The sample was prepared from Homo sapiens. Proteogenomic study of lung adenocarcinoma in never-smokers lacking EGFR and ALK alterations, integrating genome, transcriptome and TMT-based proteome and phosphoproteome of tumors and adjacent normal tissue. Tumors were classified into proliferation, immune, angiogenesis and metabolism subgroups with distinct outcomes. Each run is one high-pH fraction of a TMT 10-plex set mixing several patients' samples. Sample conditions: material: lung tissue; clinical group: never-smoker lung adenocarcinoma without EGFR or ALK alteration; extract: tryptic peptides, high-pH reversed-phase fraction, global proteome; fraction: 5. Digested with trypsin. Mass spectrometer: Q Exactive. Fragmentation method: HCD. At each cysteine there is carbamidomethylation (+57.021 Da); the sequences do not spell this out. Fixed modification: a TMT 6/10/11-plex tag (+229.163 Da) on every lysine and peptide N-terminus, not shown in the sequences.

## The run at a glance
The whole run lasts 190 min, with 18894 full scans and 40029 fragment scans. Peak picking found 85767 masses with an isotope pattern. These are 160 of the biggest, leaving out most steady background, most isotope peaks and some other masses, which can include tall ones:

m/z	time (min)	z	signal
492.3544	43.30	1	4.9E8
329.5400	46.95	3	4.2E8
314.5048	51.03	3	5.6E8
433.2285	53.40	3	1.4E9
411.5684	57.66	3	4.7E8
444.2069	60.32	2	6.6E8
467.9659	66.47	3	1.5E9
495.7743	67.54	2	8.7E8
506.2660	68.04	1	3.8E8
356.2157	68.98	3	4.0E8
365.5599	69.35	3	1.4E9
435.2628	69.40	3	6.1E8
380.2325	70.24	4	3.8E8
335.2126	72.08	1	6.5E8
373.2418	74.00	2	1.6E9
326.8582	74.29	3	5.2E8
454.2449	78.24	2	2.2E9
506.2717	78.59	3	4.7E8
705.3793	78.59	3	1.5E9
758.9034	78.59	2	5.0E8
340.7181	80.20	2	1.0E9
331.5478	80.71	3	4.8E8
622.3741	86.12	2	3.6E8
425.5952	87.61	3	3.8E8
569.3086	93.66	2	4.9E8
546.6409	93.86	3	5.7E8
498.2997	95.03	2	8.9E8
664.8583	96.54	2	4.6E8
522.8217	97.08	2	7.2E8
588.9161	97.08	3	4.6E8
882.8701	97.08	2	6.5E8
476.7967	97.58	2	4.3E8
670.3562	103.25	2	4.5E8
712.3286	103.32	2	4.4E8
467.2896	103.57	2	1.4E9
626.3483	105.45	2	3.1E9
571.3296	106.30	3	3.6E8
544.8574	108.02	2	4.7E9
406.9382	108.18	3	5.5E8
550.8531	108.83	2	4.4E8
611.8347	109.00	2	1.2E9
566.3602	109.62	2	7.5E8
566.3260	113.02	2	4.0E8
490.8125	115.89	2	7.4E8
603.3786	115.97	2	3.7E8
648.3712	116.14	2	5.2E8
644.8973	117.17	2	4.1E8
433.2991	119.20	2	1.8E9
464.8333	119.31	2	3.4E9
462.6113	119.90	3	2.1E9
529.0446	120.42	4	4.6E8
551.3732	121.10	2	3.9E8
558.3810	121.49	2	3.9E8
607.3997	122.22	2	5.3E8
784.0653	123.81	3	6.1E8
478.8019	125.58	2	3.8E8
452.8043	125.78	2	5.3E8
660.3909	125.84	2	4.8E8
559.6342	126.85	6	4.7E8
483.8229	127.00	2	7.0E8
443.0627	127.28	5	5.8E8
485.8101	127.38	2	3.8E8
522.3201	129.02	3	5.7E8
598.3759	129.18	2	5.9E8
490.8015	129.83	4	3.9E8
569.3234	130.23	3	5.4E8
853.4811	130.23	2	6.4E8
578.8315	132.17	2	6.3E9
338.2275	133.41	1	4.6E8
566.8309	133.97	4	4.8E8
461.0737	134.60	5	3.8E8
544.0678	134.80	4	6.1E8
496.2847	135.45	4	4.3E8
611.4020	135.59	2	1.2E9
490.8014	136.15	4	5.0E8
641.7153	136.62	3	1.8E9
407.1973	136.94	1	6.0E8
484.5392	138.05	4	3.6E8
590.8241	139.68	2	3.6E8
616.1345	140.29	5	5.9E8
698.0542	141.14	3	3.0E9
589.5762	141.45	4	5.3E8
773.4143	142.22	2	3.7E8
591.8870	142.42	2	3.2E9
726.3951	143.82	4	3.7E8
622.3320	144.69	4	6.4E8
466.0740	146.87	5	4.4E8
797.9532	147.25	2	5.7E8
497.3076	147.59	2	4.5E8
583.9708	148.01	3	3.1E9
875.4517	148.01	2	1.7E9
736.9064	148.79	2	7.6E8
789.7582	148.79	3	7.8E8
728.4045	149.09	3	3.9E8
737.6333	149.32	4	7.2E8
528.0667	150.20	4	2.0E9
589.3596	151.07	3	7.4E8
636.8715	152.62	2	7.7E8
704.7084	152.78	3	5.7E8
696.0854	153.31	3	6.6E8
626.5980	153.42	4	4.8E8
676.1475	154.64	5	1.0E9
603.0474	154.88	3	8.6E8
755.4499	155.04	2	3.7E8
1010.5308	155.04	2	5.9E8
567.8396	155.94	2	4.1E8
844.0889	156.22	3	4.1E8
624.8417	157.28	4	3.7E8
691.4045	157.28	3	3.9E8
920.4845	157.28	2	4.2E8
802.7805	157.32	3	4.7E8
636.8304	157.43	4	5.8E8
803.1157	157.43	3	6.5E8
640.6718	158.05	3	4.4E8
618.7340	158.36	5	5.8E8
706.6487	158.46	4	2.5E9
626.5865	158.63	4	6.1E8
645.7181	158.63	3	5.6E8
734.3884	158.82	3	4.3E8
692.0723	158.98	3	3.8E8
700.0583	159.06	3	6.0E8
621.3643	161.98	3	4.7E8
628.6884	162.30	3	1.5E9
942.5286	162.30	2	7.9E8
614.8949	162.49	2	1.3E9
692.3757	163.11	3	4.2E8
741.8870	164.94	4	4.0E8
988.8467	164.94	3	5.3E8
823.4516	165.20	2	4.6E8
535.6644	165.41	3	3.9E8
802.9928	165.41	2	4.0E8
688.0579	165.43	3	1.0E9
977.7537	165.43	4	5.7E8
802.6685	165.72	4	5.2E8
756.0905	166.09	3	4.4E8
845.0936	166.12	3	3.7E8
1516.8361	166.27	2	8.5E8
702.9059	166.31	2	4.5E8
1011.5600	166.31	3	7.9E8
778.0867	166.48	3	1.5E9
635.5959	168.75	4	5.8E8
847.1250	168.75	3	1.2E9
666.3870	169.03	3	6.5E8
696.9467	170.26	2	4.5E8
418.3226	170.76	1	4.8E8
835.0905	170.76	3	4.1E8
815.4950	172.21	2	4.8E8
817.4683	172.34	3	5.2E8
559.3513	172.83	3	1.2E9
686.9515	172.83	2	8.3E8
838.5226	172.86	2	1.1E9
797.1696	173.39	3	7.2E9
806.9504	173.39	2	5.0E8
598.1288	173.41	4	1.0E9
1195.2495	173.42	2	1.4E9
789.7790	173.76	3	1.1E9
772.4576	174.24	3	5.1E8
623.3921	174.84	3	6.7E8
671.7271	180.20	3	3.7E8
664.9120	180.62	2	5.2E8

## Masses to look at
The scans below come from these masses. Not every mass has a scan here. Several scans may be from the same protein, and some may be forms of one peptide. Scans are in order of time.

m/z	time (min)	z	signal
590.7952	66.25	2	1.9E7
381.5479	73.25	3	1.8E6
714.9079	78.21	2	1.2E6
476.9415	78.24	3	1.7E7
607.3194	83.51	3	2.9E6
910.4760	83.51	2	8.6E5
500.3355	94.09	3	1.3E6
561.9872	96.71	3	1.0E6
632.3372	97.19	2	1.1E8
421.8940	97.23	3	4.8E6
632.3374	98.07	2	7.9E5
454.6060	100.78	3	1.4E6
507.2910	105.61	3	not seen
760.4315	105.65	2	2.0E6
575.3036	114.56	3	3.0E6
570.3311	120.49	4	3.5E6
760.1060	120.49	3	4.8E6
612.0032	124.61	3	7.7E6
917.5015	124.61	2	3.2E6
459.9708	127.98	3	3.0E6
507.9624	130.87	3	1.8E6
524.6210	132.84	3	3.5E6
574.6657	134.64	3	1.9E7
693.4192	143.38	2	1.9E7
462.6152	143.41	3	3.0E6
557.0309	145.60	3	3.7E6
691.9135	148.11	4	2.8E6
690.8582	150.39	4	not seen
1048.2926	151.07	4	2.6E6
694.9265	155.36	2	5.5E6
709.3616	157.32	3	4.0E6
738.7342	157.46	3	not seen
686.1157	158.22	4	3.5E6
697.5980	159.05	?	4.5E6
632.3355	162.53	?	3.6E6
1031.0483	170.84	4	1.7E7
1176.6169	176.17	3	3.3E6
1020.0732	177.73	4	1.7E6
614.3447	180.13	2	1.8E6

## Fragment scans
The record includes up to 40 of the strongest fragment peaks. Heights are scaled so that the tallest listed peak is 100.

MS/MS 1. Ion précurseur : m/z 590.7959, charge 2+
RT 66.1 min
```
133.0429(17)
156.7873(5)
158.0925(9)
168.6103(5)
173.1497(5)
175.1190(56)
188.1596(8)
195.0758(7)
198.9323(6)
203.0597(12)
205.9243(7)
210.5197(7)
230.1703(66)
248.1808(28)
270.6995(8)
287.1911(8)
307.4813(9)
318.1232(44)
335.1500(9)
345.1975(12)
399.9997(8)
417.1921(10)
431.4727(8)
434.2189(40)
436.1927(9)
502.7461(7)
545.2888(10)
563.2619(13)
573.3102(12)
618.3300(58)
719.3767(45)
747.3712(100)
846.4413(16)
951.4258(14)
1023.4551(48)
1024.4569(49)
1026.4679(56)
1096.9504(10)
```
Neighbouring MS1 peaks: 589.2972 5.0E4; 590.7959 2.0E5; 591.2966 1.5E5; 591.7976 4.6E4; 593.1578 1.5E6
Peak assignments:
y1 +R	175.1190
y2 +C	335.1500
y3 +V	434.2189
y4 +E	563.2619
b1 +G	287.1911
b4 +TTE	618.3300
b5 +E	747.3712
b6 +V	846.4413
y1-NH3	158.0925
y2-NH3	318.1232
y3-NH3	417.1921
a5	719.3767
C(cam) immonium	133.0429
whole tag	230.1703
Proposed sequence: GTTEEVCR
Match confidence: 0.85
Runners-up: none of these [0.15]

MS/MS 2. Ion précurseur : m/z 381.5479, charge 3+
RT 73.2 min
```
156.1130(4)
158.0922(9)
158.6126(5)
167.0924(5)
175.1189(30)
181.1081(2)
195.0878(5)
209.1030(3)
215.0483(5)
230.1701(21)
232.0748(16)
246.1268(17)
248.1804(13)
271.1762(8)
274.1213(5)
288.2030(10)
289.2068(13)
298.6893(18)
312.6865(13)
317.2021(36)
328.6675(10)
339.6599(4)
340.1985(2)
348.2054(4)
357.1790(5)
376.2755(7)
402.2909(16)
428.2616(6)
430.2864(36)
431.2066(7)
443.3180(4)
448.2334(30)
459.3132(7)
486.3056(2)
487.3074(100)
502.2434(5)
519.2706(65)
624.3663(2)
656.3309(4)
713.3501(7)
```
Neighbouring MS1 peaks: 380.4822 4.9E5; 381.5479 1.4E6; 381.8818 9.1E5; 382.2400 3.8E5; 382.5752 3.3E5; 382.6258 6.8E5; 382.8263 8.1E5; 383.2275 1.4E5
Peak assignments:
y1 +R	175.1189
y2 +I	288.2030
y3 +C	448.2334
y4 +A	519.2706
y5 +H	656.3309
y5 2+	328.6675
y6 +G	713.3501
y6 2+	357.1790
b1 +S	317.2021
b2 +L	430.2864
b3 +G	487.3074
b4 +H	624.3663
b4 2+	312.6865
b5 2+ +A	348.2054
y1-NH3	158.0922
y2-NH3	271.1762
y3-NH3	431.2066
y4-NH3	502.2434
a1	289.2068
a2	402.2909
a3	459.3132
GH-CO internal	167.0924
HA-CO internal	181.1081
GH internal	195.0878
HA internal	209.1030
AC internal	232.0748
CI-CO internal	246.1268
CI internal	274.1213
whole tag	230.1701
Proposed sequence: SLGHACIR
Match confidence: 0.99

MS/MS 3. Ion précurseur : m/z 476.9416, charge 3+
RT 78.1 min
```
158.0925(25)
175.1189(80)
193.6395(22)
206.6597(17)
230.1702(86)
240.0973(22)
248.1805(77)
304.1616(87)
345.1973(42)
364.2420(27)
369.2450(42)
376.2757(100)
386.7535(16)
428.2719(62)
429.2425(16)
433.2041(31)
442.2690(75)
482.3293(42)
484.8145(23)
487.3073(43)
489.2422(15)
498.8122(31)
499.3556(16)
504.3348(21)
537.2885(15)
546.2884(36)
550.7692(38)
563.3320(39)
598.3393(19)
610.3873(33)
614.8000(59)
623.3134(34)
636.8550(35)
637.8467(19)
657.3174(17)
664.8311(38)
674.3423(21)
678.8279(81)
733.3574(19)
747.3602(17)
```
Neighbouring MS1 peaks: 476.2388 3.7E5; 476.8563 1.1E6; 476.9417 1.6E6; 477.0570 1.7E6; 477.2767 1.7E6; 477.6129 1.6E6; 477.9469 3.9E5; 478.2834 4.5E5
Peak assignments:
y1 +R	175.1189
y2 +E	304.1616
y3 +E	433.2041
y4 +L	546.2884
y5 +Q	674.3423
b1 2+ +R	193.6395
b2 +L	499.3556
b5 2+ +QQQ	442.2690
b6 2+ +L	498.8122
b7 2+ +E	563.3320
y1-NH3	158.0925
y5-NH3	657.3174
b2-NH3	482.3293
b3-NH3	610.3873
whole tag	230.1702
Proposed sequence: RLQQQLEER
Match confidence: 0.99

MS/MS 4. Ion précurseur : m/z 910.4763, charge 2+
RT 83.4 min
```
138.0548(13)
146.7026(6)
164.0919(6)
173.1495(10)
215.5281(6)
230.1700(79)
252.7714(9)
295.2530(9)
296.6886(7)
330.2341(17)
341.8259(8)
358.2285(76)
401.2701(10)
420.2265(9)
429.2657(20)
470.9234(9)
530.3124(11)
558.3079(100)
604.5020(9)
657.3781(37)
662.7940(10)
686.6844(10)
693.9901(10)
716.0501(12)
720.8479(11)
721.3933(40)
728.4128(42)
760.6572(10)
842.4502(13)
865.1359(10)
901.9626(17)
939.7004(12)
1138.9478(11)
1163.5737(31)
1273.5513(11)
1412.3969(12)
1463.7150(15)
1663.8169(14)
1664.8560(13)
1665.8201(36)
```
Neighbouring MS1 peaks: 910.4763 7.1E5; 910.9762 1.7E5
Peak assignments:
y4	721.3933
y8	1163.5737
b1 +Q	358.2285
b2 +A	429.2657
b3 +E	558.3079
b4 +V	657.3781
b5 +A	728.4128
b6 +N	842.4502
a1	330.2341
a2	401.2701
a3	530.3124
p-NH3 2+	901.9626
whole tag	230.1700
Proposed sequence: QAEVANQETKED
Match confidence: 0.99

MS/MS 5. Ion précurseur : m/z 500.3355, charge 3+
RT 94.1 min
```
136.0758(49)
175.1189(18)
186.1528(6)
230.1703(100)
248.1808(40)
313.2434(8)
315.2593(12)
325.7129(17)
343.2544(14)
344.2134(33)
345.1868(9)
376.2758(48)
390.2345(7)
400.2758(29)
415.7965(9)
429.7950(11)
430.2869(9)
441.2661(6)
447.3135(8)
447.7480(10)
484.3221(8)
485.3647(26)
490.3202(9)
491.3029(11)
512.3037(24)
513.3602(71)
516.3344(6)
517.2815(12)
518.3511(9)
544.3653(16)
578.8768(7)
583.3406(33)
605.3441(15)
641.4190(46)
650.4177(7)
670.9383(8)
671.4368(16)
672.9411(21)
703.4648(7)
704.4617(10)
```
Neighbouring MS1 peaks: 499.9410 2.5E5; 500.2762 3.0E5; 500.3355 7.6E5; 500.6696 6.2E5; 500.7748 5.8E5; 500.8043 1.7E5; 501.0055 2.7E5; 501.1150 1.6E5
Peak assignments:
y1 +K	376.2758
y2 +A	447.3135
y3 +P	544.3653
y4 +P	641.4190
y7 2+ +SAK	578.8768
b1 +L	343.2544
b2 +S	430.2869
b4 2+ +AK	429.7950
a1	315.2593
SAK internal	516.3344
whole tag	230.1703
Proposed sequence: LSAKPPAK
Match confidence: 0.99

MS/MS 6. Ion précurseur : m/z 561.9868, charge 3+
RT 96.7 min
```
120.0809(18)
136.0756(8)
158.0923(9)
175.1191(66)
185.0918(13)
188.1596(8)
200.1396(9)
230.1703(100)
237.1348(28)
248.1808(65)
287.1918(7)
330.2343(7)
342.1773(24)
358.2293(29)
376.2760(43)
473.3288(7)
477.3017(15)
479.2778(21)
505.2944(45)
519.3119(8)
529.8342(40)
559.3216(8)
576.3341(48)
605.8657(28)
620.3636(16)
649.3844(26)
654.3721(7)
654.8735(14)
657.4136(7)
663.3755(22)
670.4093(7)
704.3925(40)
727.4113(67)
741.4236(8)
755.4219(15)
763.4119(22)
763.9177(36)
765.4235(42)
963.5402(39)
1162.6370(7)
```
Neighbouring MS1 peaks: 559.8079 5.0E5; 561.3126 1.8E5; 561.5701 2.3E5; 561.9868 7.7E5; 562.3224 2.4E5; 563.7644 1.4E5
Peak assignments:
y1 +R	175.1191
y5	559.3216
y7 +PA	727.4113
b1 +G	287.1918
b2 +A	358.2293
b3 +F	505.2944
b4 +A	576.3341
b5 +Q	704.3925
b7 2+ +PR	479.2778
b11 2+	663.3755
b13 2+ +PS	755.4219
y1-NH3	158.0923
y3-NH3	342.1773
y9-NH3	963.5402
y11-NH3	1162.6370
b11-H2O 2+	654.3721
b11-NH3 2+	654.8735
a2	330.2343
a3	477.3017
SP internal	185.0918
F immonium	120.0809
whole tag	230.1703
Proposed sequence: GAFAQPRPALSPSR
Match confidence: 0.99

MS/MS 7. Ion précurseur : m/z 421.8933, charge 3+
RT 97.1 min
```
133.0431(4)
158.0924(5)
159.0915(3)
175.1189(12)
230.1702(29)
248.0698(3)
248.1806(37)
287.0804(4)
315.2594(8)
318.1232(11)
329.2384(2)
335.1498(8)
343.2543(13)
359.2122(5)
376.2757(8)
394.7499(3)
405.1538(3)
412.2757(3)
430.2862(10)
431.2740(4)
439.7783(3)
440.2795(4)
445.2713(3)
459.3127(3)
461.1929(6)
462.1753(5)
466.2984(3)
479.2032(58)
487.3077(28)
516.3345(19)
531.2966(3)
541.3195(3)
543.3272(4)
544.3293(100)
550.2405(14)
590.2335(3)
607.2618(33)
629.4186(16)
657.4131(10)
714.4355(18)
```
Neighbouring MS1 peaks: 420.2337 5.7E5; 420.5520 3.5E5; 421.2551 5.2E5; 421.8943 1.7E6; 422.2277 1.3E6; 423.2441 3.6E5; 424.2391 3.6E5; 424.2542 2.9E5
Peak assignments:
y1 +R	175.1189
y2 +C	335.1498
y4 +GS	479.2032
y5 +A	550.2405
y6 +G	607.2618
b1 +L	343.2543
b2 +S	430.2862
b3 +G	487.3077
b4 +G	544.3293
b5 +L	657.4131
b6 +G	714.4355
y1-NH3	158.0924
y2-NH3	318.1232
y3-NH3	405.1538
y4-H2O	461.1929
y4-NH3	462.1753
y6-NH3	590.2335
b2-H2O	412.2757
a1	315.2594
a3	459.3127
a4	516.3345
a5	629.4186
SC internal	248.0698
C(cam) immonium	133.0431
whole tag	230.1702
Proposed sequence: LSGGLGAGSCR
Match confidence: 0.99

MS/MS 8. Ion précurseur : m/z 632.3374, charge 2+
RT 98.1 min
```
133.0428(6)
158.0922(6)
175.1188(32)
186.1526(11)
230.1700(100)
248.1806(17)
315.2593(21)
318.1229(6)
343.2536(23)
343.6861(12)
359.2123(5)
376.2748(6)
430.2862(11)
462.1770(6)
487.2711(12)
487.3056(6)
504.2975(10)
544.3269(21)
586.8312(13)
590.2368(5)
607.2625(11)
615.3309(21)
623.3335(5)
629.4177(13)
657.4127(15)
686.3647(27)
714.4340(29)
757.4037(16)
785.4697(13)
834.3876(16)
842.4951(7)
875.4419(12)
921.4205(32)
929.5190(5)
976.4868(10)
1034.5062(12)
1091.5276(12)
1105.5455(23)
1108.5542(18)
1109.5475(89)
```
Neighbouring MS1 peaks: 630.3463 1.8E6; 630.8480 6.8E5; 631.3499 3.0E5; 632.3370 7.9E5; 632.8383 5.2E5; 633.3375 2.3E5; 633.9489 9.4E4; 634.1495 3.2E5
The same neutral mass as scan 7, at another charge. The peaks in common include scan 7's b1, b2, b3, b4, b5, b6, y1 and y6.
Peak assignments:
y1 +R	175.1188
y6	607.2625
y9 +GGL	834.3876
y10 +S	921.4205
b1 +L	343.2536
b2 +S	430.2862
b3 +G	487.3056
b4 +G	544.3269
b5 +L	657.4127
b6 +G	714.4340
b7 +A	785.4697
b8 +G	842.4951
b9 +S	929.5190
y1-NH3	158.0922
y2-NH3	318.1229
y4-NH3	462.1770
y6-NH3	590.2368
a1	315.2593
a5	629.4177
p-H2O 2+	623.3335
C(cam) immonium	133.0428
whole tag	230.1700
Proposed sequence: LSGGLGAGSCR
Match confidence: 0.99

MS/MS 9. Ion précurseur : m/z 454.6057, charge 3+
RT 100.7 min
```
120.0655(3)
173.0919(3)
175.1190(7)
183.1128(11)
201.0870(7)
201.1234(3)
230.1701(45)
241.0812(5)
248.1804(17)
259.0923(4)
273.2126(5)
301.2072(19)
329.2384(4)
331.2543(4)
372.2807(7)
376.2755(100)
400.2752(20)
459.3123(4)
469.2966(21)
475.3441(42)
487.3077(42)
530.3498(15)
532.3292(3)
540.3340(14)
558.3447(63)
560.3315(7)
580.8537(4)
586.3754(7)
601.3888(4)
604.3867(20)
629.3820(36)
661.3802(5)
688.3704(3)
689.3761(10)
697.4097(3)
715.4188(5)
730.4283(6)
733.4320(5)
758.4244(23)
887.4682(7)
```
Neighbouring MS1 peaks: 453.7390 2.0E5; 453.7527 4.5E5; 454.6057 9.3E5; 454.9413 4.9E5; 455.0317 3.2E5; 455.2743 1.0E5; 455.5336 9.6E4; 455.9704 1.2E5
Peak assignments:
y1 +K	376.2755
y2 +V	475.3441
y3 +E	604.3867
y4 +E	733.4320
b1 +A	301.2072
b2 +V	400.2752
b3 +S	487.3077
b4 +A	558.3447
b5 +A	629.3820
b6 +E	758.4244
b7 +E	887.4682
y3-H2O	586.3754
y4-H2O	715.4188
b3-H2O	469.2966
b4-H2O	540.3340
a1	273.2126
a2	372.2807
a3	459.3123
a4	530.3498
a5	601.3888
a6	730.4283
AE-CO internal	173.0919
AE internal	201.0870
EE-H2O internal	241.0812
EE internal	259.0923
whole tag	230.1701
Proposed sequence: AVSAAEEVK
Match confidence: 0.99

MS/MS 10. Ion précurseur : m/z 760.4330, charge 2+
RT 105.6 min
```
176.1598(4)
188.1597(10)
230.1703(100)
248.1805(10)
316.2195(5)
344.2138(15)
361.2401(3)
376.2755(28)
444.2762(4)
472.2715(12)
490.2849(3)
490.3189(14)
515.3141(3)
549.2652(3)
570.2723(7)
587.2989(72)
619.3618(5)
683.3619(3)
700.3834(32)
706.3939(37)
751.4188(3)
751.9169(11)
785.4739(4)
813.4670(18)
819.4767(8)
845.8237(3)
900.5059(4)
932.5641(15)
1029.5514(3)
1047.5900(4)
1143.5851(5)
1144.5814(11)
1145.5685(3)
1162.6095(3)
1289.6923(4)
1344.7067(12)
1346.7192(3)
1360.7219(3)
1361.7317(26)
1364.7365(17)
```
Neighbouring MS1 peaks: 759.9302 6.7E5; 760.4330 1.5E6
Peak assignments:
y1 +K	376.2755
y2 +N	490.3189
y3 +E	619.3618
y4 +S	706.3939
y5 +I	819.4767
y6 +L	932.5641
y7 +D	1047.5900
b1 +N	344.2138
b2 +Q	472.2715
b3 +D	587.2989
b4 +L	700.3834
b5 +I	813.4670
b6 +S	900.5059
b7 +E	1029.5514
b8 +N	1143.5851
b3-NH3	570.2723
b4-NH3	683.3619
a1	316.2195
a2	444.2762
a5	785.4739
p-NH3 2+	751.4188
whole tag	230.1703
p-NH3 2+ 13C	751.9169
b8 13C	1144.5814
Proposed sequence: NQDLISENK isolated at M+1
Match confidence: 0.99

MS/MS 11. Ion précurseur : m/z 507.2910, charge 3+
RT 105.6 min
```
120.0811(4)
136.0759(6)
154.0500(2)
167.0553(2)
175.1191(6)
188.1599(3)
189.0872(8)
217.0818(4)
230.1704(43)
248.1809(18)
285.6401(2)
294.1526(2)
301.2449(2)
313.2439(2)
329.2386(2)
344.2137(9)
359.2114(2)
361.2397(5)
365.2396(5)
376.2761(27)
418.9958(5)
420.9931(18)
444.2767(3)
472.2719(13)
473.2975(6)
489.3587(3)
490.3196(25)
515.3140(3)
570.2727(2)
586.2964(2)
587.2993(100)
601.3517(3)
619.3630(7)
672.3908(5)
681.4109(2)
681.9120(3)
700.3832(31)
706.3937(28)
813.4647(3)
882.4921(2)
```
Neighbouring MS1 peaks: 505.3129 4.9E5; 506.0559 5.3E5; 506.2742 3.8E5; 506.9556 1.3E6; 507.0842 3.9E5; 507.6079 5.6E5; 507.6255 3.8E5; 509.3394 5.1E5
Peak assignments:
y1 +K	376.2761
y2 +N	490.3196
y3 +E	619.3630
y4 +S	706.3937
b1 +N	344.2137
b2 +Q	472.2719
b3 +D	587.2993
b4 +L	700.3832
b5 +I	813.4647
y2-NH3	473.2975
y3-H2O	601.3517
b3-NH3	570.2727
b6-H2O	882.4921
a2	444.2767
a4	672.3908
SE-CO internal	189.0872
SE internal	217.0818
whole tag	230.1704
Proposed sequence: NQDLISENK isolated at M+1
Match confidence: 0.99

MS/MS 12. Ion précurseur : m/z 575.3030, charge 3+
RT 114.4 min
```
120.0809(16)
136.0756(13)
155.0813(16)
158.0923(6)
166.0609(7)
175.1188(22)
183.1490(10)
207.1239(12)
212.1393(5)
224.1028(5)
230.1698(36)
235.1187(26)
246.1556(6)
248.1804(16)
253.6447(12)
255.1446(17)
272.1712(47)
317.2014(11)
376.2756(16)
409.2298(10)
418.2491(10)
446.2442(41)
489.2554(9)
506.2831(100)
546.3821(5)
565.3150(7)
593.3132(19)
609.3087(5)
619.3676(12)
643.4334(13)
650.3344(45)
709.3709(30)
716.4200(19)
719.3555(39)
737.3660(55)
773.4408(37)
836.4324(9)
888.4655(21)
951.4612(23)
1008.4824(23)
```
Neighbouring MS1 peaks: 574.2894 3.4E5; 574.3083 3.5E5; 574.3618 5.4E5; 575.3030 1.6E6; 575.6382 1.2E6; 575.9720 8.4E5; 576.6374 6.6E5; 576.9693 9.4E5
Peak assignments:
y1 +R	175.1188
y2 +P	272.1712
y3 +H	409.2298
y4 +P	506.2831
y4 2+	253.6447
y5 +L	619.3676
y6 +P	716.4200
y7 +G	773.4408
y8 +D	888.4655
b1 +S	317.2014
b2 +E	446.2442
b3 +F	593.3132
b4 +G	650.3344
b5 +S	737.3660
b6 +V	836.4324
b7 +D	951.4612
b8 +G	1008.4824
y1-NH3	158.0923
y2-NH3	255.1446
y4-NH3	489.2554
b5-H2O	719.3555
a2	418.2491
a3	565.3150
a5	709.3709
GP internal	155.0813
PH-CO internal	207.1239
PH internal	235.1187
F immonium	120.0809
whole tag	230.1698
Proposed sequence: SEFGSVDGPLPHPR
Match confidence: 0.99

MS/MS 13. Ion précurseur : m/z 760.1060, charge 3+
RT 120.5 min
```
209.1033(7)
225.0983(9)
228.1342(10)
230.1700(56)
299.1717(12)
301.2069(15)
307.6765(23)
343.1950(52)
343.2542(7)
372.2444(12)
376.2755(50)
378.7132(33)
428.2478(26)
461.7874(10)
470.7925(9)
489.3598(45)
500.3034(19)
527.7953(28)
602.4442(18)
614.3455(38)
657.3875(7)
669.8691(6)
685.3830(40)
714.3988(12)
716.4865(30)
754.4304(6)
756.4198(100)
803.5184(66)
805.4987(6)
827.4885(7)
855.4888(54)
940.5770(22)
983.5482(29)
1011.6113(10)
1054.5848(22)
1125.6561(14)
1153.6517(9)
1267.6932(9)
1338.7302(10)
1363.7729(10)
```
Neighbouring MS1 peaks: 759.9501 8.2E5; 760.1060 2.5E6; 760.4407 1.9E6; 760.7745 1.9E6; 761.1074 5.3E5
Peak assignments:
y1 +K	376.2755
y2 +L	489.3598
y3 +I	602.4442
y4 +N	716.4865
y5 +S	803.5184
y6 +H	940.5770
y6 2+	470.7925
y7 +A	1011.6113
y8 +N	1125.6561
b1 +A	301.2069
b2 +A	372.2444
b3 +Q	500.3034
b4 +N	614.3455
b5 +A	685.3830
b6 +A	756.4198
b7 +V	855.4888
b8 +Q	983.5482
b9 +A	1054.5848
b10 +V	1153.6517
b11 +N	1267.6932
b12 +A	1338.7302
y6-H2O 2+	461.7874
a5	657.3875
a7	827.4885
p-NH3 3+	754.4304
AH internal	209.1033
HS internal	225.0983
VQ internal	228.1342
AVQ internal	299.1717
SNIL internal	428.2478
whole tag	230.1700
Proposed sequence: AAQNAAVQAVNAHSNILK
Match confidence: 0.99

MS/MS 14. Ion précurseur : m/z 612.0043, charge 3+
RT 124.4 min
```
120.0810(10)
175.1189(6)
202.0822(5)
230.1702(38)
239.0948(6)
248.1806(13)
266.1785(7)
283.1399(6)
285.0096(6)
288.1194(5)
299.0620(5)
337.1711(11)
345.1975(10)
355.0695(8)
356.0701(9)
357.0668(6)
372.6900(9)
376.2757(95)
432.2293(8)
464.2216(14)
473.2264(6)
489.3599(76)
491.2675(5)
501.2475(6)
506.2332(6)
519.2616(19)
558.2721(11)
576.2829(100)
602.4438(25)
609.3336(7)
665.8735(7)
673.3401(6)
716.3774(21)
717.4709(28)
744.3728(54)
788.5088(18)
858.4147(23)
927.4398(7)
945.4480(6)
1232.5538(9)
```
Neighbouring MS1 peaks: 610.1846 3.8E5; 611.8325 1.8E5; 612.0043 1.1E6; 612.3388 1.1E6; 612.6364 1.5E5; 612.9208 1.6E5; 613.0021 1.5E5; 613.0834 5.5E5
Peak assignments:
y1 +K	376.2757
y2 +L	489.3599
y3 +L	602.4438
y4 +D	717.4709
y5 +A	788.5088
b1 +D	345.1975
b2 +S	432.2293
b3 +S	519.2616
b4 +G	576.2829
b5 +P	673.3401
b6 +A	744.3728
b7 +N	858.4147
b8 +S	945.4480
b11 +TAD	1232.5538
b3-H2O	501.2475
b4-H2O	558.2721
b8-H2O	927.4398
a3	491.2675
a6	716.3774
NS internal	202.0822
PAN internal	283.1399
TAD internal	288.1194
whole tag	230.1702
Proposed sequence: DSSGPANSTADLLK
Match confidence: 0.99

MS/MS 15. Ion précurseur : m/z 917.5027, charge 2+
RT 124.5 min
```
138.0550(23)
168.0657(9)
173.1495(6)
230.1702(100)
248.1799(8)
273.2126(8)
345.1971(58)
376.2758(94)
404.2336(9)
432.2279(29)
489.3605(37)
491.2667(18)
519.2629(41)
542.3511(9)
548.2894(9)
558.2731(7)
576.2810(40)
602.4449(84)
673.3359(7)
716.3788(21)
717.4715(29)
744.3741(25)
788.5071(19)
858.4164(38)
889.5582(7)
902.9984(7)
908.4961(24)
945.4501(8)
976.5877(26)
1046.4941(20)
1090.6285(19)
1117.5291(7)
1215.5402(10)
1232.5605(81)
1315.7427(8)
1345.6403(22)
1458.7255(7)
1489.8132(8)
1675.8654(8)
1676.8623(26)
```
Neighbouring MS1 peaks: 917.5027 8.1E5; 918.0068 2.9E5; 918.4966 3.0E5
The same neutral mass as scan 14, at another charge and at about the same time. Recurring here: scan 14's b7, b8, b11, y1, y2, y3, y4 and y5.
Peak assignments:
y1 +K	376.2758
y2 +L	489.3605
y3 +L	602.4449
y4 +D	717.4715
y5 +A	788.5071
y6 +T	889.5582
y7 +S	976.5877
y8 +N	1090.6285
y11 +GPA	1315.7427
y13 +SS	1489.8132
b1 +D	345.1971
b2 +S	432.2279
b3 +S	519.2629
b4 +G	576.2810
b5 +P	673.3359
b6 +A	744.3741
b7 +N	858.4164
b8 +S	945.4501
b9 +T	1046.4941
b10 +A	1117.5291
b11 +D	1232.5605
b12 +L	1345.6403
b13 +L	1458.7255
b4-H2O	558.2731
b11-NH3	1215.5402
a2	404.2336
a3	491.2667
a4	548.2894
a6	716.3788
p-H2O 2+	908.4961
whole tag	230.1702
Proposed sequence: DSSGPANSTADLLK
Match confidence: 0.99

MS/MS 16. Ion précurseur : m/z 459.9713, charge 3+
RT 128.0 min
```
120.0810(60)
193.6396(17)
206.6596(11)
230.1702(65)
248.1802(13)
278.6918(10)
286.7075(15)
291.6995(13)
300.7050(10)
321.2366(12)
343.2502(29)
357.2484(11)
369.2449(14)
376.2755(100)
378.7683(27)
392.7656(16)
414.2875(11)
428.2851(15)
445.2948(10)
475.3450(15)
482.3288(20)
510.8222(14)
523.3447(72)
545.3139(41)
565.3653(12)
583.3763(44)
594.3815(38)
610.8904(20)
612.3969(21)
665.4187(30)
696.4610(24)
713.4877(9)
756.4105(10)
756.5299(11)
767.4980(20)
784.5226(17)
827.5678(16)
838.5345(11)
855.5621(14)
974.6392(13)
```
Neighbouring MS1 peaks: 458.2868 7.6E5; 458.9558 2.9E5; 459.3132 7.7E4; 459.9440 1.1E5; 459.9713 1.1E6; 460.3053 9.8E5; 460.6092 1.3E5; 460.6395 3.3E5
Peak assignments:
y1 +K	376.2755
y2 +F	523.3447
y3 +A	594.3815
y4 +A	665.4187
b1 2+ +R	193.6396
b3 2+ +IT	300.7050
b4 +L	713.4877
b4 2+	357.2484
b5 +A	784.5226
b5 2+	392.7656
b6 +A	855.5621
b6 2+	428.2851
b2-NH3	482.3288
b3-NH3	583.3763
b3-H2O 2+	291.6995
b4-NH3	696.4610
b5-NH3	767.4980
b6-NH3	838.5345
a5	756.5299
a6	827.5678
F immonium	120.0810
whole tag	230.1702
Proposed sequence: RITLAAFK
Match confidence: 0.99

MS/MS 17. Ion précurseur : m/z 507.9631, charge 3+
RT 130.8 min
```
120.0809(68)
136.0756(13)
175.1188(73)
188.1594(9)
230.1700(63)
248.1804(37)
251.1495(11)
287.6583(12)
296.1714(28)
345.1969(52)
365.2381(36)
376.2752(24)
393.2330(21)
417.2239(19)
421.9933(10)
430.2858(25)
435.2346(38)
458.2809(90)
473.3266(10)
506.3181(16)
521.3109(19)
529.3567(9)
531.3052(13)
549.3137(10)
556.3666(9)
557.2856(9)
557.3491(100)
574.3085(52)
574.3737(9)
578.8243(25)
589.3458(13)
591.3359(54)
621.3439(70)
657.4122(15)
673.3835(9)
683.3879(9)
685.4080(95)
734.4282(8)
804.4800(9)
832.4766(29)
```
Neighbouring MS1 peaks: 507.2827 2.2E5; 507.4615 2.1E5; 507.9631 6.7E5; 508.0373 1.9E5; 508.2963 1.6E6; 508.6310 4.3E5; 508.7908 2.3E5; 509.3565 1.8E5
Peak assignments:
y1 +R	175.1188
y4 +PYR	591.3359
y4 2+	296.1714
y9 2+	589.3458
y9 3+	393.2330
b1 +D	345.1969
b2 +I	458.2809
b3 +V	557.3491
b4 +Q	685.4080
b5 +F	832.4766
y4-NH3	574.3085
y4-NH3 2+	287.6583
y5-NH3	673.3835
a2	430.2858
a3	529.3567
a4	657.4122
a5	804.4800
PYR internal	417.2239
F immonium	120.0809
Y immonium	136.0756
whole tag	230.1700
Proposed sequence: DIVQFVPYRR
Match confidence: 0.99

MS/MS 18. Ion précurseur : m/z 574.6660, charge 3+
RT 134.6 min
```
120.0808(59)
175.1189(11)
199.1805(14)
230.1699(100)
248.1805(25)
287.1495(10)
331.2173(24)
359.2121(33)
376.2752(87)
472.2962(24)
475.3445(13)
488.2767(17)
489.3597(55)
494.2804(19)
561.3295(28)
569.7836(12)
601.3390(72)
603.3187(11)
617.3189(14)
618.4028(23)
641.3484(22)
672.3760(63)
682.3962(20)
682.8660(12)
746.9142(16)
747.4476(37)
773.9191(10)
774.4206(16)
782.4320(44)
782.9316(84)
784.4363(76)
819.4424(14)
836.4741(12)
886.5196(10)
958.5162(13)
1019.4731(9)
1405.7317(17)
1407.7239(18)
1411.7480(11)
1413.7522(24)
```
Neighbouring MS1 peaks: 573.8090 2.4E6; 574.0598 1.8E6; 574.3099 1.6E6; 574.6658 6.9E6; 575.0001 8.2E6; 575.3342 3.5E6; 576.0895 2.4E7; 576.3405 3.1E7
Peak assignments:
y1 +K	376.2752
y2 +L	489.3597
y3 +E	618.4028
y4 +E	747.4476
y7 2+ +AFR	561.3295
y9 2+ +LE	682.3962
b1 +E	359.2121
b2 +L	472.2962
b3 +E	601.3390
b4 +A	672.3760
b5 +F	819.4424
b6 2+ +R	488.2767
b8 2+ +EE	617.3189
y5-NH3	886.5196
b6-NH3	958.5162
a1	331.2173
F immonium	120.0808
whole tag	230.1699
Proposed sequence: ELEAFREELK
Match confidence: 0.99

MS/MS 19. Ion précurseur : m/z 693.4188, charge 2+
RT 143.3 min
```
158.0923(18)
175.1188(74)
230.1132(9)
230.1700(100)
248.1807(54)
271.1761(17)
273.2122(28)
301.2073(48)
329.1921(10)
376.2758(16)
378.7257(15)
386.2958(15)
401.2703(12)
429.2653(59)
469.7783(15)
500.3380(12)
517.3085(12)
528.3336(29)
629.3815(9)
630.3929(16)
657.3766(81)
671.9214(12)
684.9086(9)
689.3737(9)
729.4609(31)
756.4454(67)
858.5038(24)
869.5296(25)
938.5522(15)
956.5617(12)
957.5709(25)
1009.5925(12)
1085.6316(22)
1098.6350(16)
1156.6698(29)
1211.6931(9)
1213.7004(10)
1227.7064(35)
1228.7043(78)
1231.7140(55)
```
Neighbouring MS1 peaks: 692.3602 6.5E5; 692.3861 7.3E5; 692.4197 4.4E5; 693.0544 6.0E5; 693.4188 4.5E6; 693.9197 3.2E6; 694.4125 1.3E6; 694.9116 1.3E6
Peak assignments:
y1 +R	175.1188
y5	517.3085
y6 +L	630.3929
y7 +V	729.4609
y8 +E	858.5038
y9 +V	957.5709
y10 +Q	1085.6316
b1 +A	301.2073
b2 +Q	429.2653
b3 +V	528.3336
b4 +E	657.3766
b5 +V	756.4454
b6 +L	869.5296
b7 +S	956.5617
b9 +AA	1098.6350
y1-NH3	158.0923
y2-NH3	271.1761
b7-H2O	938.5522
b8-H2O	1009.5925
a1	273.2122
a2	401.2703
a3	500.3380
a4	629.3815
p-NH3 2+	684.9086
SAA internal	230.1132
whole tag	230.1700
Proposed sequence: AQVEVLSAALR
Match confidence: 0.99

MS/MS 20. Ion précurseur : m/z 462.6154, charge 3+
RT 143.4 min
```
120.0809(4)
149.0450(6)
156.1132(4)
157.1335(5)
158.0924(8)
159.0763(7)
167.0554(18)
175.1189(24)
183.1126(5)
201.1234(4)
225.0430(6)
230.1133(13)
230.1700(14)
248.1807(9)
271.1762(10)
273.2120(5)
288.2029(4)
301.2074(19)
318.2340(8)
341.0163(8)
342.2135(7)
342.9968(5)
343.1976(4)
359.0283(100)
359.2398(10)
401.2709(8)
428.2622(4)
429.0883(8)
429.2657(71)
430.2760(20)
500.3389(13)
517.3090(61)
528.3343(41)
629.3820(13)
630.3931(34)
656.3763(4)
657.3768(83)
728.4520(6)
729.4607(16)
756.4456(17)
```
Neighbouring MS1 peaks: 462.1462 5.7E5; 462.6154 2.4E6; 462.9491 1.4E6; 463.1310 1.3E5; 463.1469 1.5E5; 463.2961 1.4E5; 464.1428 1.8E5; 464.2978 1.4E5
Same neutral mass as scan 19, in a different charge state and at about the same time. Recurring here: that scan's b2, b3, b4, b5, y1, y5, y6 and y7.
Peak assignments:
y1 +R	175.1189
y2 +L	288.2029
y3 +A	359.2398
y4 +A	430.2760
y5 +S	517.3090
y6 +L	630.3931
y7 +V	729.4607
b1 +A	301.2074
b2 +Q	429.2657
b3 +V	528.3343
b4 +E	657.3768
b5 +V	756.4456
y1-NH3	158.0924
y2-NH3	271.1762
y3-NH3	342.2135
a1	273.2120
a2	401.2709
a3	500.3389
a4	629.3820
a5	728.4520
SA internal	159.0763
LS-H2O internal	183.1126
LS internal	201.1234
SAA internal	230.1133
LSAA internal	343.1976
whole tag	230.1700
Proposed sequence: AQVEVLSAALR
Match confidence: 0.99

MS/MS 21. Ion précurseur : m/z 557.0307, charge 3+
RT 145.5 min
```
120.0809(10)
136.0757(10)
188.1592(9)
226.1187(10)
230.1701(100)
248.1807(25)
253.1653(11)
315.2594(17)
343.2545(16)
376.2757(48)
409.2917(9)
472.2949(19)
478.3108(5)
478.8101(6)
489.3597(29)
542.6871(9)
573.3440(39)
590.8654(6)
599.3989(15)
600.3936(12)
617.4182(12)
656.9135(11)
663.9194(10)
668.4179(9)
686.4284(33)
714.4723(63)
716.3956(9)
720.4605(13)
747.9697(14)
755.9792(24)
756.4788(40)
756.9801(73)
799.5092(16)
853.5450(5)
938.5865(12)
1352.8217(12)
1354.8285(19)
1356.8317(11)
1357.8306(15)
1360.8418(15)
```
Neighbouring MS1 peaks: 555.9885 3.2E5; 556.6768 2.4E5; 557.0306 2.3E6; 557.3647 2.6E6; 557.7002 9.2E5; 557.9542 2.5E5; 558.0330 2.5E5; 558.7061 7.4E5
Peak assignments:
y1 +K	376.2757
y2 +L	489.3597
y3 +Q	617.4182
y4 +P	714.4723
y8 2+	599.3989
y9 2+ +E	663.9194
b1 +L	343.2545
b2 +E	472.2949
b3 +T	573.3440
b4 +L	686.4284
b5 +L	799.5092
b6 2+ +R	478.3108
b8 2+ +PQ	590.8654
y3-NH3	600.3936
y5-NH3	853.5450
b4-H2O	668.4179
b6-NH3	938.5865
a1	315.2594
PQ internal	226.1187
whole tag	230.1701
b6 2+ 13C	478.8101
Proposed sequence: LETLLRPQLK
Match confidence: 0.99

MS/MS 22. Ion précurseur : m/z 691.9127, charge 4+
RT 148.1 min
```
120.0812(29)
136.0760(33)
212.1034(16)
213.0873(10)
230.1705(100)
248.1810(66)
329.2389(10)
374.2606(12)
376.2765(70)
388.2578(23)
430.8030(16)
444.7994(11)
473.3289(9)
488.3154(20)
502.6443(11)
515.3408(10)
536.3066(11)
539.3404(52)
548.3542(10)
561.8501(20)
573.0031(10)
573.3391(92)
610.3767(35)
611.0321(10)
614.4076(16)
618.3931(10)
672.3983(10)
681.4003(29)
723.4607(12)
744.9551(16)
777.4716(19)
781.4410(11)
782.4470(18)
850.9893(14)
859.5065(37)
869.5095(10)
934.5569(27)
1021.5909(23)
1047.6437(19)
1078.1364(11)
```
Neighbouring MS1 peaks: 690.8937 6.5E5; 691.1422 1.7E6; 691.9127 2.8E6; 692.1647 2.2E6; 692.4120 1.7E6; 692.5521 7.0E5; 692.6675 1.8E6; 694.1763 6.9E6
Peak assignments:
y1 +K	376.2765
y2 +Y	539.3404
y3 +A	610.3767
y4 +L	723.4607
y6 +PN	934.5569
y7 +L	1047.6437
b3 2+ +KTS	388.2578
b4 2+ +L	444.7994
b5 2+ +S	488.3154
b6 2+ +F	561.8501
b7 2+ +L	618.3931
b9 3+ +NR	502.6443
b11 2+ +PD	859.5065
b11 3+	573.3391
b12 3+ +L	611.0321
b14 2+ +PN	1021.5909
b14 3+	681.4003
b15 2+ +L	1078.1364
b9-NH3 2+	744.9551
b11-NH3 2+	850.9893
PN internal	212.1034
PD internal	213.0873
F immonium	120.0812
Y immonium	136.0760
whole tag	230.1705
Proposed sequence: KTSLSFLNRPDLPNLAYK
Match confidence: 0.99

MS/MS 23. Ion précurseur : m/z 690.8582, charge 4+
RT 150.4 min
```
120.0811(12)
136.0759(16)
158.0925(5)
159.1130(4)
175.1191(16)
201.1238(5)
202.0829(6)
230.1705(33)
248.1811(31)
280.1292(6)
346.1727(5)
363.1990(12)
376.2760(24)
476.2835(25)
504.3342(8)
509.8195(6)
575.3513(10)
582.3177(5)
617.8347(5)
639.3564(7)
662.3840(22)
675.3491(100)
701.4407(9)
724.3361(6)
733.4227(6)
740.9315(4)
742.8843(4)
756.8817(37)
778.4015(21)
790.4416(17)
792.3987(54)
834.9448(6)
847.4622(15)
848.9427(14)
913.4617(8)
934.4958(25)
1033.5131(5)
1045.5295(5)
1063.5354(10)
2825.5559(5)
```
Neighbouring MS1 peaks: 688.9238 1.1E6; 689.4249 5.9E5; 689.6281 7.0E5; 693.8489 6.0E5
Peak assignments:
y1 +R	175.1191
y3 +ST	363.1990
y4 +I	476.2835
y5 +V	575.3513
y6 +S	662.3840
y7 +A	733.4227
y8 +G	790.4416
y9 +G	847.4622
y10 +S	934.4958
y11 +E	1063.5354
b4	724.3361
b8 2+	582.3177
b9 2+ +A	617.8347
b10 2+ +D	675.3491
b11 2+ +Y	756.8817
b12 2+ +A	792.3987
b13 2+ +L	848.9427
b14 2+ +E	913.4617
y1-NH3	158.0925
y3-NH3	346.1727
y11-H2O	1045.5295
b7-NH3	1033.5131
IS internal	201.1238
SGG internal	202.0829
Y immonium	136.0759
whole tag	230.1705
Proposed sequence: YSEDRIGLADYALESGGASVISTR isolated at M+1
Match confidence: 0.99

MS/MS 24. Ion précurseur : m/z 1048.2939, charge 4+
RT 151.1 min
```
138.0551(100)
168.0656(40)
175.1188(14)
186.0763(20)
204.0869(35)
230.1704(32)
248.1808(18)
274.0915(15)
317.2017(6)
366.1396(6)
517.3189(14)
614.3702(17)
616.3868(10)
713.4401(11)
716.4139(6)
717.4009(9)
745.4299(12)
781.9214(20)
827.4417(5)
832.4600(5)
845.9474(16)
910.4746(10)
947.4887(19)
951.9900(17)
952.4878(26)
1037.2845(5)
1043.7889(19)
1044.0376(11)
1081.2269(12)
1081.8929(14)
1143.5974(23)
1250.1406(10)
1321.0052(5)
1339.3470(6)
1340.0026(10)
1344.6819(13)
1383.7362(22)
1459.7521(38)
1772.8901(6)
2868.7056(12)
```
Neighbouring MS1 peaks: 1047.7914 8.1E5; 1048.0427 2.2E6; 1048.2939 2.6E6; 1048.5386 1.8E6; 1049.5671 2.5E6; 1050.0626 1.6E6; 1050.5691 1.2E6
Peak assignments:
y1 +R	175.1188
y14	1459.7521
y17 +PTD	1772.8901
y21 2+	1143.5974
y27 3+	1081.2269
b1 +S	317.2017
b3 +SL	517.3189
b4 +V	616.3868
b5 +E	745.4299
b6 +S	832.4600
b7 +D	947.4887
b9 2+ +KE	717.4009
b10 2+ +E	781.9214
b11 2+ +Q	845.9474
b13 2+ +PD	951.9900
b20 3+	910.4746
y7-NH3	827.4417
whole tag	230.1704
b13 2+ 13C	952.4878
Proposed sequence: SSLVESDKEEQPDFLPRPTDGAASELSSIQNLNR isolated at M+2
Match confidence: 0.90

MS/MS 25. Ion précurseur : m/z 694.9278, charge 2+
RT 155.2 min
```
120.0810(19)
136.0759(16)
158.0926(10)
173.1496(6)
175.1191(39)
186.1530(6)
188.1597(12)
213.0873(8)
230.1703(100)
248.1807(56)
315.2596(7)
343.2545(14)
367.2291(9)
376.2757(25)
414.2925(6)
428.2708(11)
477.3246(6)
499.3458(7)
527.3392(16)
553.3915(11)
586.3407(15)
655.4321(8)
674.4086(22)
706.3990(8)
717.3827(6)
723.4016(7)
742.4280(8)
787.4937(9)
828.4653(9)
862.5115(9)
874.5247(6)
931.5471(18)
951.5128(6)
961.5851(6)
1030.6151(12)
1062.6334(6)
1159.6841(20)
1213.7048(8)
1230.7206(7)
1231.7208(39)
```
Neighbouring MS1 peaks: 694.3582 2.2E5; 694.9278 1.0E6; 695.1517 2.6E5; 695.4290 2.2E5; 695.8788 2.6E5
Peak assignments:
y1 +R	175.1191
y8	862.5115
y9 +V	961.5851
y10 +T	1062.6334
b2 +PT	428.2708
b3 +V	527.3392
b4 +F	674.4086
b5 +I	787.4937
b6 +S	874.5247
b7 +G	931.5471
b8 +V	1030.6151
y1-NH3	158.0926
a3	499.3458
F immonium	120.0810
whole tag	230.1703
Proposed sequence: PTVFISGVIAR
Match confidence: 0.99

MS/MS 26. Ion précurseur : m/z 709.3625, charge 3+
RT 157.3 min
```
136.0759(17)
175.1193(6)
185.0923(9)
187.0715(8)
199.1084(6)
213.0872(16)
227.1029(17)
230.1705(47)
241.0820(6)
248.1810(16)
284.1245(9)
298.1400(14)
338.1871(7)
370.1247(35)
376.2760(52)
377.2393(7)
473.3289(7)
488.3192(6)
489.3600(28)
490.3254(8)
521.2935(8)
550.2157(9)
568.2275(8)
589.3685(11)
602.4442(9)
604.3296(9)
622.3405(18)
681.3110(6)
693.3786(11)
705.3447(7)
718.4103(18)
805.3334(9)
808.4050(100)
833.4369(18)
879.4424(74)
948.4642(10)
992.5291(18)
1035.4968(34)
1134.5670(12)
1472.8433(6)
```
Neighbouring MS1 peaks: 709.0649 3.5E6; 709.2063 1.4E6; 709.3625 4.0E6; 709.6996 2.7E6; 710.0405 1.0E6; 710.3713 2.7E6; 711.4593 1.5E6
Peak assignments:
y4	488.3192
y5 +T	589.3685
y6 +E	718.4103
y7 +D	833.4369
y8 +D	948.4642
y9 +S	1035.4968
y10 +V	1134.5670
b1 +F	377.2393
b3 +GS	521.2935
b4 +T	622.3405
b5 +A	693.3786
b6 +D	808.4050
b7 +A	879.4424
b8 +L	992.5291
b4-H2O	604.3296
AD internal	187.0715
whole tag	230.1705
Proposed sequence: FGSTADALVSDDETTRLV
Match confidence: 0.99

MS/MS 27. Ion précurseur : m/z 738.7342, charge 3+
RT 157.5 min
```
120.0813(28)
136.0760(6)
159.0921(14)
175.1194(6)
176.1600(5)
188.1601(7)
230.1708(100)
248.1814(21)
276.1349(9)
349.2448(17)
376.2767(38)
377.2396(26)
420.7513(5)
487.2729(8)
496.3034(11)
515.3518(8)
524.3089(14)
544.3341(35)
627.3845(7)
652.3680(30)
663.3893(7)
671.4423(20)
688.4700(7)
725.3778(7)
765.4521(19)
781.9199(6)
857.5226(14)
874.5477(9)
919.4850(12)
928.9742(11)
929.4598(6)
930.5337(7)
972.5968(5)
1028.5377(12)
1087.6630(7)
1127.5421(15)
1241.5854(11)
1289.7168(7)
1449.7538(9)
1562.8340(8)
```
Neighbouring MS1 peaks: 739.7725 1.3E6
Peak assignments:
y1 +K	376.2767
y4 +GVR	688.4700
y5 +W	874.5477
y7 +NV	1087.6630
y7 2+	544.3341
y9 +SD	1289.7168
y10 +C	1449.7538
y10 2+	725.3778
y11 +L	1562.8340
y11 2+	781.9199
y13 2+ +FQ	919.4850
b1 +F	377.2396
b2 +F	524.3089
b3 +Q	652.3680
b4 +L	765.4521
b7 +CSD	1127.5421
b8 +N	1241.5854
y2-NH3	515.3518
y4-NH3	671.4423
y5-NH3	857.5226
a1	349.2448
FQ internal	276.1349
F immonium	120.0813
W immonium	159.0921
whole tag	230.1708
Proposed sequence: FFQLCSDNVWGVRK
Match confidence: 0.99

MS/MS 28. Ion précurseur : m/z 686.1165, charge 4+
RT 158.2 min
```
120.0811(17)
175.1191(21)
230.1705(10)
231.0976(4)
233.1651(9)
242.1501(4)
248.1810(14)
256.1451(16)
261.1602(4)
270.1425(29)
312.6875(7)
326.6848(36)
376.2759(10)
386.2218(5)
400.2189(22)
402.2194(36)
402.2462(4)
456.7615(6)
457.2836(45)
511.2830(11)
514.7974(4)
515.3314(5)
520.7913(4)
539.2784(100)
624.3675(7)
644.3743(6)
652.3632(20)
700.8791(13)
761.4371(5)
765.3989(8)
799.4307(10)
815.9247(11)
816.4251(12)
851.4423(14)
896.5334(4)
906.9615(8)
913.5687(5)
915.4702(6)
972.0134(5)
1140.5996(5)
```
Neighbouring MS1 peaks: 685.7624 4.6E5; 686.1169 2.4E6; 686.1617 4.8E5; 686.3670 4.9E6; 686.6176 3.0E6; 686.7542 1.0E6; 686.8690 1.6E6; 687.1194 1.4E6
Peak assignments:
y1 +R	175.1191
y3 +VQ	402.2462
y4 +I	515.3314
y5 +E	644.3743
y7 2+ +IR	457.2836
y8 2+ +D	514.7974
y12 2+	700.8791
y13 2+ +E	765.3989
y14 2+ +T	815.9247
y15 2+ +A	851.4423
y16 2+ +Q	915.4702
y17 2+ +L	972.0134
b2 +GD	402.2194
b3 +H	539.2784
b3 2+	270.1425
b4 +I	652.3632
b4 2+	326.6848
b5 +F	799.4307
b5 2+	400.2189
b6 2+ +L	456.7615
b7 2+ +Q	520.7913
y7-NH3	896.5334
y9-NH3	1140.5996
y16-NH3 2+	906.9615
a3	511.2830
a4	624.3675
TE internal	231.0976
IF-CO internal	233.1651
LQ internal	242.1501
IF internal	261.1602
F immonium	120.0811
whole tag	230.1705
y14 2+ 13C	816.4251
Proposed sequence: GDHIFLQATEGSVEDIREIVQR
Match confidence: 0.99

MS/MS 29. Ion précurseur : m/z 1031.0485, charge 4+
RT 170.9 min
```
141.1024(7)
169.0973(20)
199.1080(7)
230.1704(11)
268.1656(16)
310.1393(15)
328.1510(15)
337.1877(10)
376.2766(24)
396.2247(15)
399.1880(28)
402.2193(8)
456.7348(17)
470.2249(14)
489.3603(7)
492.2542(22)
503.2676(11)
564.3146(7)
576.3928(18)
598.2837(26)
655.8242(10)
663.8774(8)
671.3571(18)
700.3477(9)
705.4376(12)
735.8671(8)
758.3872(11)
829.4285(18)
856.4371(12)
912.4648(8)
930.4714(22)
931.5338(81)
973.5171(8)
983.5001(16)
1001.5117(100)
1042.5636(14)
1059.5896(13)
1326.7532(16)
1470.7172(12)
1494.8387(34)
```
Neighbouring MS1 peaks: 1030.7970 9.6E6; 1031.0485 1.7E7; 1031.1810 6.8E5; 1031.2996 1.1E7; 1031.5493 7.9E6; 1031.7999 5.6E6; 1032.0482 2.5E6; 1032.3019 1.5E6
Peak assignments:
y1 +K	376.2766
y2 +L	489.3603
y3 +S	576.3928
y4 +E	705.4376
y6 +PE	931.5338
y7 +Q	1059.5896
y10 +PAV	1326.7532
y10 2+	663.8774
y12 +PA	1494.8387
b2 +GD	402.2193
b3 +T	503.2676
b5 +PA	671.3571
b6 +S	758.3872
b7 +A	829.4285
b8 +T	930.4714
b9 +A	1001.5117
b14	1470.7172
y7-NH3	1042.5636
b8-H2O	912.4648
b9-H2O	983.5001
a9	973.5171
PA-CO internal	141.1024
PA internal	169.0973
TP internal	199.1080
VPA internal	268.1656
PTE-H2O internal	310.1393
PTE internal	328.1510
PAPA internal	337.1877
PAVQ internal	396.2247
APTE internal	399.1880
PTEAA internal	470.2249
PAPAVQ internal	564.3146
PTEAAQ internal	598.2837
whole tag	230.1704
Proposed sequence: GDTPASATAPTEAAQIISAAGDTLSVPAPAVQPEESLK isolated at M+1
Match confidence: 0.90

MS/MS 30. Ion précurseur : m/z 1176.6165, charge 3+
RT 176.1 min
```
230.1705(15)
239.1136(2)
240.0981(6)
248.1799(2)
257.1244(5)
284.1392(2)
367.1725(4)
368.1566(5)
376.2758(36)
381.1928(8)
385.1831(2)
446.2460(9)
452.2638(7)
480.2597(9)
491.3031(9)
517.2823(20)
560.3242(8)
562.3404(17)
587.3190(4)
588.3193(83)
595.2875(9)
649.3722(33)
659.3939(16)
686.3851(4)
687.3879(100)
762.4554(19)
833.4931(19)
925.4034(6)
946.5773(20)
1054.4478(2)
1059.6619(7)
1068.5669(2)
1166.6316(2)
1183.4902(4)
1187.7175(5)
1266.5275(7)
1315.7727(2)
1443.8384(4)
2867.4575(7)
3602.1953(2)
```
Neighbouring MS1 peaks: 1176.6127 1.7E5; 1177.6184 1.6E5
Peak assignments:
y1 +K	376.2758
y2 +D	491.3031
y3 +A	562.3404
y4 +S	649.3722
y5 +L	762.4554
y6 +A	833.4931
y7 +L	946.5773
y8 +I	1059.6619
y9 +Q	1187.7175
y10 +Q	1315.7727
y11 +Q	1443.8384
b2 +SE	446.2460
b3 +A	517.2823
b4 +A	588.3193
b5 +V	687.3879
b9	1166.6316
a4	560.3242
a5	659.3939
QQ internal	257.1244
PW internal	284.1392
PPW internal	381.1928
QQQ internal	385.1831
VPPW internal	480.2597
PPWVD internal	595.2875
whole tag	230.1705
Proposed sequence: SEAAVPPWVDTNDEETIQQQILALSADK isolated at M+1
Match confidence: 0.98

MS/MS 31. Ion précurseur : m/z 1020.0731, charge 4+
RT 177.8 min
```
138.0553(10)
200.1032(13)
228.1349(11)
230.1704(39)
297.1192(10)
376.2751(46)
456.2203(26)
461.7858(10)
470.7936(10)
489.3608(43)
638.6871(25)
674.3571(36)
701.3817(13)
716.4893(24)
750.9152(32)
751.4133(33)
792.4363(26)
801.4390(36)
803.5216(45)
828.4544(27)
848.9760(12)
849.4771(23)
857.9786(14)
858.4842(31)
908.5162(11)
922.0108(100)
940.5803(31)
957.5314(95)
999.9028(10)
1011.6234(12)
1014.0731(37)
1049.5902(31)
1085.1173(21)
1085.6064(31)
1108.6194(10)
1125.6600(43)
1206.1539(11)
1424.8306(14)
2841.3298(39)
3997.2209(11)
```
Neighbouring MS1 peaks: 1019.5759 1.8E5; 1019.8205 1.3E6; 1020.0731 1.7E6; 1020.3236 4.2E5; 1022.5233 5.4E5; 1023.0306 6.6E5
Peak assignments:
y1 +K	376.2751
y2 +L	489.3608
y4 +NI	716.4893
y5 +S	803.5216
y6 +H	940.5803
y6 2+	470.7936
y7 +A	1011.6234
y8 +N	1125.6600
b4	674.3571
b6 +AL	858.4842
b11 2+	701.3817
b12 2+ +V	750.9152
b13 2+ +T	801.4390
b14 2+ +L	857.9786
b15 2+ +Q	922.0108
b16 2+ +A	957.5314
b17 2+ +I	1014.0731
b18 2+ +A	1049.5902
b19 2+ +A	1085.1173
b21 2+ +QN	1206.1539
y6-H2O 2+	461.7858
b13-H2O 2+	792.4363
b14-H2O 2+	848.9760
b14-NH3 2+	849.4771
QA internal	200.1032
VQ internal	228.1349
whole tag	230.1704
b12 2+ 13C	751.4133
Proposed sequence: SLEDALRQTASVTLQAIAAQNAAVQAVNAHSNILK isolated at M+2
Match confidence: 0.95

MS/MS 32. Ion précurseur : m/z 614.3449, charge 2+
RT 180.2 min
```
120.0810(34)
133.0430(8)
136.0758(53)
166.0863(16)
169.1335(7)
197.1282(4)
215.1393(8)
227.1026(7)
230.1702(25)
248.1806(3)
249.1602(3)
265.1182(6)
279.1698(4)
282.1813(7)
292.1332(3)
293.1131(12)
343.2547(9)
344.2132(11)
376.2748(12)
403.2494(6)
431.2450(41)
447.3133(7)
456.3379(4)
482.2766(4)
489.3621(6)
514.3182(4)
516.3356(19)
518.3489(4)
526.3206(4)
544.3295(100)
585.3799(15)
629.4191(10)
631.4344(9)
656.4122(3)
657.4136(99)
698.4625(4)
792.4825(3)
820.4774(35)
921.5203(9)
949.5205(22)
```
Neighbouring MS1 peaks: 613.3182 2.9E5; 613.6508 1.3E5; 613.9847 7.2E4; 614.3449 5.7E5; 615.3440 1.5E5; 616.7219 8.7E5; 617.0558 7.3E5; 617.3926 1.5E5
Peak assignments:
y1 +F	166.0863
y2 +L	279.1698
b1 +N	344.2132
b2 +S	431.2450
b3 +L	544.3295
b4 +I	657.4136
b5 +Y	820.4774
b6 +E	949.5205
b3-H2O	526.3206
a2	403.2494
a3	516.3356
a4	629.4191
a5	792.4825
a6	921.5203
YE-CO internal	265.1182
YE internal	293.1131
F immonium	120.0810
Y immonium	136.0758
whole tag	230.1702
Proposed sequence: NSLIYELF
Match confidence: 0.99

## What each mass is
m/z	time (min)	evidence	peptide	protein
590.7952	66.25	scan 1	GTTEEVCR	EIF3CL (or a close relative)
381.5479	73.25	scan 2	SLGHACIR	ABHD10
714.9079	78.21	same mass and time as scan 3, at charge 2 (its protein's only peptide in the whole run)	RLQQQLEER	TRIP10 (rests on one peptide)
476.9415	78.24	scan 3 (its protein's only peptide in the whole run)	RLQQQLEER	TRIP10 (rests on one peptide)
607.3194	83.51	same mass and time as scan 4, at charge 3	QAEVANQETKED	HMGN1
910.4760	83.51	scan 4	QAEVANQETKED	HMGN1
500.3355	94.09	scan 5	LSAKPPAK	HMGN1
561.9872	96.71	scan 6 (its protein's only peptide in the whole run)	GAFAQPRPALSPSR	FNDC1 (rests on one peptide)
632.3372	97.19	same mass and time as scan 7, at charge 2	LSGGLGAGSCR	KRT17 (or a close relative), a contaminant
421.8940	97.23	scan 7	LSGGLGAGSCR	KRT17 (or a close relative), a contaminant
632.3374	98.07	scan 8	LSGGLGAGSCR	KRT17 (or a close relative), a contaminant
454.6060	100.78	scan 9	AVSAAEEVK	MIA3
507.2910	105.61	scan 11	NQDLISENK isolated at M+1	MIA3
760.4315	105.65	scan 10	NQDLISENK isolated at M+1	MIA3
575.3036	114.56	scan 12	SEFGSVDGPLPHPR	MIA3
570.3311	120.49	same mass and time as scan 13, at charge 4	AAQNAAVQAVNAHSNILK	IMMT
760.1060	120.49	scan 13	AAQNAAVQAVNAHSNILK	IMMT
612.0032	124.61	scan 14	DSSGPANSTADLLK	TNS1
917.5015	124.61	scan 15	DSSGPANSTADLLK	TNS1
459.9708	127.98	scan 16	RITLAAFK	USP47
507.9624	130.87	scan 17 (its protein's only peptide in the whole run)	DIVQFVPYRR	CPNE1 (rests on one peptide)
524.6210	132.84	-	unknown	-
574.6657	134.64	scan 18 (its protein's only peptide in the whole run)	ELEAFREELK	LRPAP1 (rests on one peptide)
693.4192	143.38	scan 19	AQVEVLSAALR	PPP4R1
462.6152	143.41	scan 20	AQVEVLSAALR	PPP4R1
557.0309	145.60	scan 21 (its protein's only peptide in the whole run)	LETLLRPQLK	SYNJ2 (rests on one peptide)
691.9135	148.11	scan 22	KTSLSFLNRPDLPNLAYK	ABHD10
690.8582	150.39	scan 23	YSEDRIGLADYALESGGASVISTR isolated at M+1	SUN2
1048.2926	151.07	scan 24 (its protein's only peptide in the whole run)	SSLVESDKEEQPDFLPRPTDGAASELSSIQNLNR isolated at M+2	MDN1 (rests on one peptide)
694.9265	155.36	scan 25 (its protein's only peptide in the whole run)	PTVFISGVIAR	DAP (rests on one peptide)
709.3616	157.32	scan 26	FGSTADALVSDDETTRLV	MIA3
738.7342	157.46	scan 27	FFQLCSDNVWGVRK	PPP4R1
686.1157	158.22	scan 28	GDHIFLQATEGSVEDIREIVQR	SIPA1L3
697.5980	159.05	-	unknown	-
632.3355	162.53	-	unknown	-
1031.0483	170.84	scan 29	GDTPASATAPTEAAQIISAAGDTLSVPAPAVQPEESLK isolated at M+1	IMMT
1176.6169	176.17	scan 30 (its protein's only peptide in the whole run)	SEAAVPPWVDTNDEETIQQQILALSADK isolated at M+1	SYAP1 (rests on one peptide)
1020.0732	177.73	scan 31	SLEDALRQTASVTLQAIAAQNAAVQAVNAHSNILK isolated at M+2	IMMT
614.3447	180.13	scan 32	NSLIYELF	USP47

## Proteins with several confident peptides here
- Scans 2 and 22: 2 peptides of Palmitoyl-protein thioesterase ABHD10, mitochondrial (ABHD10, Q9NUJ1). These scans cover residues 52-69 and 102-109 of its 306 residues.
- Scans 4 and 5: 2 peptides of Non-histone chromosomal protein HMG-14 (HMGN1, P05114). These scans cover residues 24-31 and 62-73 of its 100 residues.
- Scans 9, 10, 11, 12 and 26: 4 peptides of Transport and Golgi organization protein 1 homolog (MIA3, Q5JRA6). These scans cover residues 279-296, 1300-1308, 1559-1567 and 1702-1715 of its 1907 residues.
- Scans 13, 29 and 31: 3 peptides of MICOS complex subunit MIC60 (IMMT, Q16891). These scans cover residues 133-170 and 223-257 of its 758 residues.
- Scans 16 and 32: 2 peptides of Ubiquitin carboxyl-terminal hydrolase 47 (USP47, Q96K76). These scans cover residues 483-490 and 1059-1066 of its 1375 residues.
- Scans 19, 20 and 27: 2 peptides of Serine/threonine-protein phosphatase 4 regulatory subunit 1 (PPP4R1, Q8TF05). These scans cover residues 257-270 and 525-535 of its 950 residues.